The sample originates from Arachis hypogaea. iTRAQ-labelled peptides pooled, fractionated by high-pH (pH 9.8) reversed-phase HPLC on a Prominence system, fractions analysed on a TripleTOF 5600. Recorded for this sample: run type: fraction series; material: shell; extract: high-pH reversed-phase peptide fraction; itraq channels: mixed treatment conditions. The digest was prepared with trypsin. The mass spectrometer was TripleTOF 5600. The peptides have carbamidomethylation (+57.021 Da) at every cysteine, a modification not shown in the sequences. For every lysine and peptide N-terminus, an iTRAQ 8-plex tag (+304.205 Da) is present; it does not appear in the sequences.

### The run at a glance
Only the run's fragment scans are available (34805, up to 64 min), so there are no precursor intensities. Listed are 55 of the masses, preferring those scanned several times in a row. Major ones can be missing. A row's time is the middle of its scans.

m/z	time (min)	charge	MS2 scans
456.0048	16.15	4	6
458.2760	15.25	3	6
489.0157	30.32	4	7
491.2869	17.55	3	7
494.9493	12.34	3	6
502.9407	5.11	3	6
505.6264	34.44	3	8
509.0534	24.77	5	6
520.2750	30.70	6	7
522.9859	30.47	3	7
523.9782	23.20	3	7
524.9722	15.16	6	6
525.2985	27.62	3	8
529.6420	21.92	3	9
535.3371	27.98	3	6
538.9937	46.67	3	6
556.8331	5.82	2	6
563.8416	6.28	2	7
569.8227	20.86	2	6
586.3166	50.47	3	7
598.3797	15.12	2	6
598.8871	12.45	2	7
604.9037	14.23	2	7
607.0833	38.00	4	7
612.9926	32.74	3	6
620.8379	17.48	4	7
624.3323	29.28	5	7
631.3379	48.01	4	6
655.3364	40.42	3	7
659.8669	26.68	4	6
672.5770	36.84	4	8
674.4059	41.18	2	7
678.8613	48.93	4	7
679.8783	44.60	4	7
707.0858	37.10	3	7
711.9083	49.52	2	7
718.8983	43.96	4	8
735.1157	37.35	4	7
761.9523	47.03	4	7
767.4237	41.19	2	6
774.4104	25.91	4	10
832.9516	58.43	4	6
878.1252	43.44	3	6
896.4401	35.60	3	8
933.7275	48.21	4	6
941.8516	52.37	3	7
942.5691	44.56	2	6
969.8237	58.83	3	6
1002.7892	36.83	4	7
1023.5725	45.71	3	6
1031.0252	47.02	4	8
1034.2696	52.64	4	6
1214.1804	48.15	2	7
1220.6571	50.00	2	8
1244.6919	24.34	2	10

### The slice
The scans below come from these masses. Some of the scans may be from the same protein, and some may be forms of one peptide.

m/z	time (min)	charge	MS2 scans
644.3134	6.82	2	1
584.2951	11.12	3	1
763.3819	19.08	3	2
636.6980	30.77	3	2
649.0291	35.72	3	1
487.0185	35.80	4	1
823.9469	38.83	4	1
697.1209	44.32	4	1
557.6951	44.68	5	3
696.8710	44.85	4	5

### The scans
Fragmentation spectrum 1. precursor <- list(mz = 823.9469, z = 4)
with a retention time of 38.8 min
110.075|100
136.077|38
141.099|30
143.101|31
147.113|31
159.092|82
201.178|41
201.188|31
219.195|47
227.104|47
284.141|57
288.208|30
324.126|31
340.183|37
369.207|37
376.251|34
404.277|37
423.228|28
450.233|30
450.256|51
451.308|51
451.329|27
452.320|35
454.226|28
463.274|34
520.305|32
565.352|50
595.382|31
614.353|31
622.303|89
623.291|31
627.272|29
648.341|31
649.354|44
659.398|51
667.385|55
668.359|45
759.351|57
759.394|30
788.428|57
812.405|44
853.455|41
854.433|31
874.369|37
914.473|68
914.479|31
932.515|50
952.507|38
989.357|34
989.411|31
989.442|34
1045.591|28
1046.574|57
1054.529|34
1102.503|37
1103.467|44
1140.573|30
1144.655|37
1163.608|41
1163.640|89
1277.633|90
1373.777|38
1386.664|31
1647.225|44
Candidate sequences:
1. ASPVEGSLVTGAPSSLSVSVPEIGGDGSK, probability 0.90
Source protein: Serine hydroxymethyltransferase (Ahy_B04g072808, A0A444ZP19)
Fragment matches: 595.38 (y3), 1163.61 (y9), 376.25 (b1), 463.27 (b2), 659.40 (b4), 932.52 (b7), 1045.59 (b8), 1144.66 (b9), 1373.78 (b12), 759.39 (y13-H2O^2+), 914.48 (b7-H2O)

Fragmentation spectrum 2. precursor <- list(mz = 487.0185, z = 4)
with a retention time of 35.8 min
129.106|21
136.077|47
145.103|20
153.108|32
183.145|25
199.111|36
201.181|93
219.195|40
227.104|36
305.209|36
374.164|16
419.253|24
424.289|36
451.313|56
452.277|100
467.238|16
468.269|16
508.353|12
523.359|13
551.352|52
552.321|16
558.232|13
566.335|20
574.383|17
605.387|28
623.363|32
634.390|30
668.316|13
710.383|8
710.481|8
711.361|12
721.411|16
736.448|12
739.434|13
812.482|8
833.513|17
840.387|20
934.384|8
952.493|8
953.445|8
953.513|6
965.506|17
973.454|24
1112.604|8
Candidate sequences:
1. FVTSPEFPLGDK, probability 0.99
Source protein: Serine hydroxymethyltransferase (Ahy_B04g072808, A0A444ZP19)
Fragment matches: 451.31 (y1), 566.34 (y2), 623.36 (y3), 736.45 (y4), 833.51 (y5), 452.28 (b1), 551.35 (b2), 739.43 (b4), 965.51 (b6), 1112.60 (b7), 634.39 (b3-H2O), 721.41 (b4-H2O), 424.29 (a1), 523.36 (a2), 305.21 (cleaved tag)

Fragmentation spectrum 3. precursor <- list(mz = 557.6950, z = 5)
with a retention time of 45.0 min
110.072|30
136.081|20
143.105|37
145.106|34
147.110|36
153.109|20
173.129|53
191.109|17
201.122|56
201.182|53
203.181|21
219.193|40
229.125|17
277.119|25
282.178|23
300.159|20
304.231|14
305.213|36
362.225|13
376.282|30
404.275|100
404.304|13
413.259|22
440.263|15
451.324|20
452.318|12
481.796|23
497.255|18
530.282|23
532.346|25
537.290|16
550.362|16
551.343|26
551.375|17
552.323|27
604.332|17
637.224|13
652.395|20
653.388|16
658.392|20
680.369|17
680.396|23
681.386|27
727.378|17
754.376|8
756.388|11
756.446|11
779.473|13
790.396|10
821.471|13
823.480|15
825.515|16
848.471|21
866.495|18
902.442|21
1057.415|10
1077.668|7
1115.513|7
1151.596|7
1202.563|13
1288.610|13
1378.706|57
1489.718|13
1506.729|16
Candidate sequences:
1. VFEVSLADLQGDEDHAFRK, probability 0.99
Source protein: Small ribosomal subunit protein eS1 (Ahy_A05g024953, A0A444Z7M9)
Fragment matches: 451.32 (y1), 825.52 (y4), 413.26 (y4^2+), 481.80 (y5^2+), 1378.71 (y9), 404.28 (b1), 551.34 (b2), 680.40 (b3), 779.47 (b4), 866.50 (b5), 1489.72 (y10-NH3), 848.47 (b5-H2O), 376.28 (a1), 652.40 (a3), 110.07 (immonium H), 305.21 (cleaved tag)

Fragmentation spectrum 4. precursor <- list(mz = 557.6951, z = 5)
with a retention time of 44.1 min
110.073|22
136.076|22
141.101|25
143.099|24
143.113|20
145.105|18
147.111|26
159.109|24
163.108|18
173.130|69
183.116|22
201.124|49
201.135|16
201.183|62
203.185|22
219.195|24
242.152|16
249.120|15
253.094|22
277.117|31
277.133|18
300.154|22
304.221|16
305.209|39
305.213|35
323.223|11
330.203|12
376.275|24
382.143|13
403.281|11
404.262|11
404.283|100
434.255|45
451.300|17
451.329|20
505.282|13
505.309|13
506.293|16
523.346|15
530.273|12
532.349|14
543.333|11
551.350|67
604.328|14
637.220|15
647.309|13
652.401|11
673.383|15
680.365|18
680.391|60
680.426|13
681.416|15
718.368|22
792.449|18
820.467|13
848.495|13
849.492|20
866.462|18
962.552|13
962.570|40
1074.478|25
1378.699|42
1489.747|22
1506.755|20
Same precursor as scan 3. Shared peaks include that scan's b1, b2, b3 and y9.
Candidate sequences:
1. VFEVSLADLQGDEDHAFRK, probability 0.90
Source protein: Small ribosomal subunit protein eS1 (Ahy_A05g024953, A0A444Z7M9)
Fragment matches: 962.57 (y5), 1378.70 (y9), 1506.76 (y10), 404.28 (b1), 551.35 (b2), 680.39 (b3), 1489.75 (y10-NH3), 523.35 (a2), 652.40 (a3), 300.15 (int. LAD), 110.07 (immonium H), 305.21 (cleaved tag)

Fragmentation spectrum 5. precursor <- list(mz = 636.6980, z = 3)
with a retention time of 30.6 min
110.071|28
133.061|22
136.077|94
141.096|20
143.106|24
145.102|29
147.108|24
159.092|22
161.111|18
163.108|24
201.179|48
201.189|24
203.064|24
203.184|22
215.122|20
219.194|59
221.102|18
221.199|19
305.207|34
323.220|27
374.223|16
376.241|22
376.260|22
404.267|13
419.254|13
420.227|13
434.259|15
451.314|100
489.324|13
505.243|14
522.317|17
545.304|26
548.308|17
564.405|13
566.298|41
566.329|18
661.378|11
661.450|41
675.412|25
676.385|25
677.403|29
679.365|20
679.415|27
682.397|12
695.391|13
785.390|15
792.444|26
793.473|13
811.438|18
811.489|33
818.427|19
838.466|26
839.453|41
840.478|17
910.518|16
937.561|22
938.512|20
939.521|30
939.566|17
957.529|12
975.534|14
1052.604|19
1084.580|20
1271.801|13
Candidate sequences:
1. SSSILYEYPIK, probability 0.70
Source protein: GPI transamidase component PIG-T (Ahy_B09g095703, A0A444XFQ6), if the peptide is right
Fragment matches: 451.31 (y1), 564.41 (y2), 661.45 (y3), 566.30 (b3), 1084.58 (b7), 548.31 (b3-H2O), 661.38 (b4-H2O), 136.08 (immonium Y)

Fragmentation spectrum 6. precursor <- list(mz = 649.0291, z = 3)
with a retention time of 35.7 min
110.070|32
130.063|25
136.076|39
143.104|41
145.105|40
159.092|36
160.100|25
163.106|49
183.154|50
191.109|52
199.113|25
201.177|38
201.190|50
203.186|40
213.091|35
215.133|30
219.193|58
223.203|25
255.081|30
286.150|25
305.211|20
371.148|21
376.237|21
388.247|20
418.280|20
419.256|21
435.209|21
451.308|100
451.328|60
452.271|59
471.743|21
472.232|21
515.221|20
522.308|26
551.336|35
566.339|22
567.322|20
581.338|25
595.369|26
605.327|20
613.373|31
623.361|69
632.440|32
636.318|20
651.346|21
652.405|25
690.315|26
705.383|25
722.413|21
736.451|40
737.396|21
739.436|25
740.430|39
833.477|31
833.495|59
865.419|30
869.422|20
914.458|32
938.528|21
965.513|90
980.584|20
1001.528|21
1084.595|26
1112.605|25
Same neutral mass as scan 2, at another charge and at about the same time. Recurring here: that scan's b4, b6, b7, y2, y3, y4 and y5.
Candidate sequences:
1. FVTSPEFPLGDK, probability 0.99
Source protein: Serine hydroxymethyltransferase (Ahy_B04g072808, A0A444ZP19)
Fragment matches: 566.34 (y2), 623.36 (y3), 736.45 (y4), 833.50 (y5), 980.58 (y6), 652.41 (b3), 739.44 (b4), 965.51 (b6), 1112.61 (b7), 1084.60 (a7), 305.21 (cleaved tag)

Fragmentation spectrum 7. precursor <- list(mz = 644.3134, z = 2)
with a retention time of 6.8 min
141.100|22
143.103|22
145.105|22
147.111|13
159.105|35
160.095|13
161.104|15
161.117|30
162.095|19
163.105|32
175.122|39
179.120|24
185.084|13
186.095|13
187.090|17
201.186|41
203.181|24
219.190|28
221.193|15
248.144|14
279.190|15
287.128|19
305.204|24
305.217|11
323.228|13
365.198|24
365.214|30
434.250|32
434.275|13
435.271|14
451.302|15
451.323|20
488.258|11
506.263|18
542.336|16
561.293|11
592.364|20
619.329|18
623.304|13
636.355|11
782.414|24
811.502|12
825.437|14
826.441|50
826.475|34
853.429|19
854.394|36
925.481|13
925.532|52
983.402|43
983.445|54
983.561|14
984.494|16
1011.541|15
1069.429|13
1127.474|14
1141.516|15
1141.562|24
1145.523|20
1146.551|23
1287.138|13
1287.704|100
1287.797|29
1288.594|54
Candidate sequences:
1. EANYAMER, probability 0.90
Source protein: Selenoprotein O (Ahy_B09g099457, A0A444XUR1)
Fragment matches: 175.12 (y1), 854.39 (y7), 434.25 (b1), 619.33 (b3), 782.41 (b4), 853.43 (b5), 984.49 (b6), 305.22 (cleaved tag)

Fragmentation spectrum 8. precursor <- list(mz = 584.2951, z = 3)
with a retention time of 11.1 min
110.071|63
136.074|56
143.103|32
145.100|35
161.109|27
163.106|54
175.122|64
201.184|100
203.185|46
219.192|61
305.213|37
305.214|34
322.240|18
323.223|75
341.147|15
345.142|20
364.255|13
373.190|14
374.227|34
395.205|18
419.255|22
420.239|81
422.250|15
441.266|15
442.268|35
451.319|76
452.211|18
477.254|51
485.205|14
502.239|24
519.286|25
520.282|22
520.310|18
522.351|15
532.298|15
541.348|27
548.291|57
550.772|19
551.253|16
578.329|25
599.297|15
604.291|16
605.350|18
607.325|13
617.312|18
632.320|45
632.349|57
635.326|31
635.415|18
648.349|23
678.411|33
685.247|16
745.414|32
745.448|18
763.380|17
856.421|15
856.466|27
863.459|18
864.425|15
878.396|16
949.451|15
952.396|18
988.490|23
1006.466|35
Candidate sequences:
1. DGASQDQILNETR, probability 0.99
Source protein: Protein TPLATE (Ahy_B06g084846, A0A444YSY4)
Fragment matches: 175.12 (y1), 632.32 (y5), 745.41 (y6), 988.49 (y8), 420.24 (b1), 477.25 (b2), 548.29 (b3), 635.33 (b4), 763.38 (b5), 878.40 (b6), 1006.47 (b7), 617.31 (b4-H2O), 520.31 (a3)

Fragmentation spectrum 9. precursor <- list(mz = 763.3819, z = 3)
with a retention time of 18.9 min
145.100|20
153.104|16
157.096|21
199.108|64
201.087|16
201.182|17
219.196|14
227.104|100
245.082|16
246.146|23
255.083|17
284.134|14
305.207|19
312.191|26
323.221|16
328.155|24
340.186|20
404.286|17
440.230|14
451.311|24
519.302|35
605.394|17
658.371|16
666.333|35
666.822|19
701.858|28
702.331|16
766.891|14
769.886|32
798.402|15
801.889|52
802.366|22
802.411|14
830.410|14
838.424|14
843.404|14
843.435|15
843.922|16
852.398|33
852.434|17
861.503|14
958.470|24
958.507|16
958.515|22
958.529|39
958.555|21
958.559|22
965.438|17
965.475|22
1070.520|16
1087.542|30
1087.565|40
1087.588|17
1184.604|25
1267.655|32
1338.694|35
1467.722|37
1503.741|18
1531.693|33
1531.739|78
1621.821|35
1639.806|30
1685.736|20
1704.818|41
Candidate sequences:
1. VDRPADEPM[+15.9949]AEATPEIVGA, probability 0.99
Source protein: Small ribosomal subunit protein eS1 (Ahy_A05g024953, A0A444Z7M9)
Fragment matches: 246.15 (y3), 404.29 (b1), 519.30 (b2), 958.53 (b6), 1087.57 (b7), 1184.60 (b8), 666.33 (b9^2+), 701.86 (b10^2+), 1531.74 (b11), 801.89 (b12^2+), 852.40 (b13^2+), 965.48 (b15^2+), 658.37 (b3-NH3), 1267.66 (b9-CH4SO), 1338.69 (b10-CH4SO), 843.40 (b13-H2O^2+), 1503.74 (a11), 340.19 (int. PEI)

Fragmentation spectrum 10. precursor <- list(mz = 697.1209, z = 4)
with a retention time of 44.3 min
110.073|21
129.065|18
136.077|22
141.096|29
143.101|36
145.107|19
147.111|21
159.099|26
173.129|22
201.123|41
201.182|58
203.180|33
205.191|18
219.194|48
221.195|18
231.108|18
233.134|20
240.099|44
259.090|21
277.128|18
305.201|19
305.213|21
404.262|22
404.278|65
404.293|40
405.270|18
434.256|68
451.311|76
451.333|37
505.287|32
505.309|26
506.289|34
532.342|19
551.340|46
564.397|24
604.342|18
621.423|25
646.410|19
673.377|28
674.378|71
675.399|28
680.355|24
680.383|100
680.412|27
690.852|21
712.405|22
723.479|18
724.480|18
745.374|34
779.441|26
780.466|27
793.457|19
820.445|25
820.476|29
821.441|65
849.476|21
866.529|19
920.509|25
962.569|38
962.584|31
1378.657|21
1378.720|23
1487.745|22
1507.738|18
Candidate sequences:
1. VFEVSLADLQGDEDHAFRK isolated at M+1, probability 0.60
Source protein: Small ribosomal subunit protein eS1 (Ahy_A05g024953, A0A444Z7M9), if the peptide is right
Fragment matches: 451.31 (y1), 962.58 (y5), 745.37 (y17^3+), 404.28 (b1), 551.34 (b2), 680.38 (b3), 779.44 (b4), 110.07 (immonium H)

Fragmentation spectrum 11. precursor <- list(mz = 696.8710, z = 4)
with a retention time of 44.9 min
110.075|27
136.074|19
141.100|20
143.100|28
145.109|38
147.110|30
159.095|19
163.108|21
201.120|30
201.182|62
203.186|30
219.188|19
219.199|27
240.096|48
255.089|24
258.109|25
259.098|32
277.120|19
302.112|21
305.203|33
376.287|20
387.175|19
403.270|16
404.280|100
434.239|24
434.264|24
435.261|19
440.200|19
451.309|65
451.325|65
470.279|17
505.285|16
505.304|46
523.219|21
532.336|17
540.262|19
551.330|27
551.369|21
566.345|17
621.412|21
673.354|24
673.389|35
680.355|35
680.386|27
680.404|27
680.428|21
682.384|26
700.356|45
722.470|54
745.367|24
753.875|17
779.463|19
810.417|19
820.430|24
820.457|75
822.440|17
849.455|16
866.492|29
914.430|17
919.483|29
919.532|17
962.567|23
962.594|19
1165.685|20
The same neutral mass as scan 3, at another charge and at about the same time. Recurring here: scan 3's b1, b3, b4, b5 and y1.
Candidate sequences:
1. VFEVSLADLQGDEDHAFRK, probability 0.90
Source protein: Small ribosomal subunit protein eS1 (Ahy_A05g024953, A0A444Z7M9)
Fragment matches: 451.33 (y1), 962.59 (y5), 753.88 (y10^2+), 810.42 (y11^2+), 404.28 (b1), 680.39 (b3), 779.46 (b4), 866.49 (b5), 745.37 (y10-NH3^2+), 376.29 (a1)

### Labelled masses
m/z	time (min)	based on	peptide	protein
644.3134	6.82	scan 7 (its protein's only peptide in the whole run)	EANYAMER	Selenoprotein O (A0A444XUR1) (rests on one peptide)
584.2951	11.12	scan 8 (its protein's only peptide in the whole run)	DGASQDQILNETR	Protein TPLATE (A0A444YSY4) (rests on one peptide)
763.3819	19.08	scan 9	VDRPADEPM[+15.9949]AEATPEIVGA	Small ribosomal subunit protein eS1 (A0A444Z7M9)
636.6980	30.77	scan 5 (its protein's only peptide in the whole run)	SSSILYEYPIK (uncertain)	GPI transamidase component PIG-T (A0A444XFQ6), if the peptide is right (rests on one peptide)
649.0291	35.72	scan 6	FVTSPEFPLGDK	Serine hydroxymethyltransferase (A0A444ZP19)
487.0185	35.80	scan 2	FVTSPEFPLGDK	Serine hydroxymethyltransferase (A0A444ZP19)
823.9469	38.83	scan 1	ASPVEGSLVTGAPSSLSVSVPEIGGDGSK	Serine hydroxymethyltransferase (A0A444ZP19)
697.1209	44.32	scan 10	VFEVSLADLQGDEDHAFRK isolated at M+1 (uncertain)	Small ribosomal subunit protein eS1 (A0A444Z7M9), if the peptide is right
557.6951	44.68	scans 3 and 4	VFEVSLADLQGDEDHAFRK	Small ribosomal subunit protein eS1 (A0A444Z7M9)
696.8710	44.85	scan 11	VFEVSLADLQGDEDHAFRK	Small ribosomal subunit protein eS1 (A0A444Z7M9)

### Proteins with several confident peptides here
- Scans 1, 2 and 6: 2 peptides of Serine hydroxymethyltransferase (Ahy_B04g072808, A0A444ZP19). These scans cover residues 49-77 and 498-509 of its 529 residues.
- Scans 3, 4, 9 and 11: 2 peptides of Small ribosomal subunit protein eS1 (Ahy_A05g024953, A0A444Z7M9). These scans cover residues 65-83 and 243-261 of its 261 residues. Scan 10 may belong here too.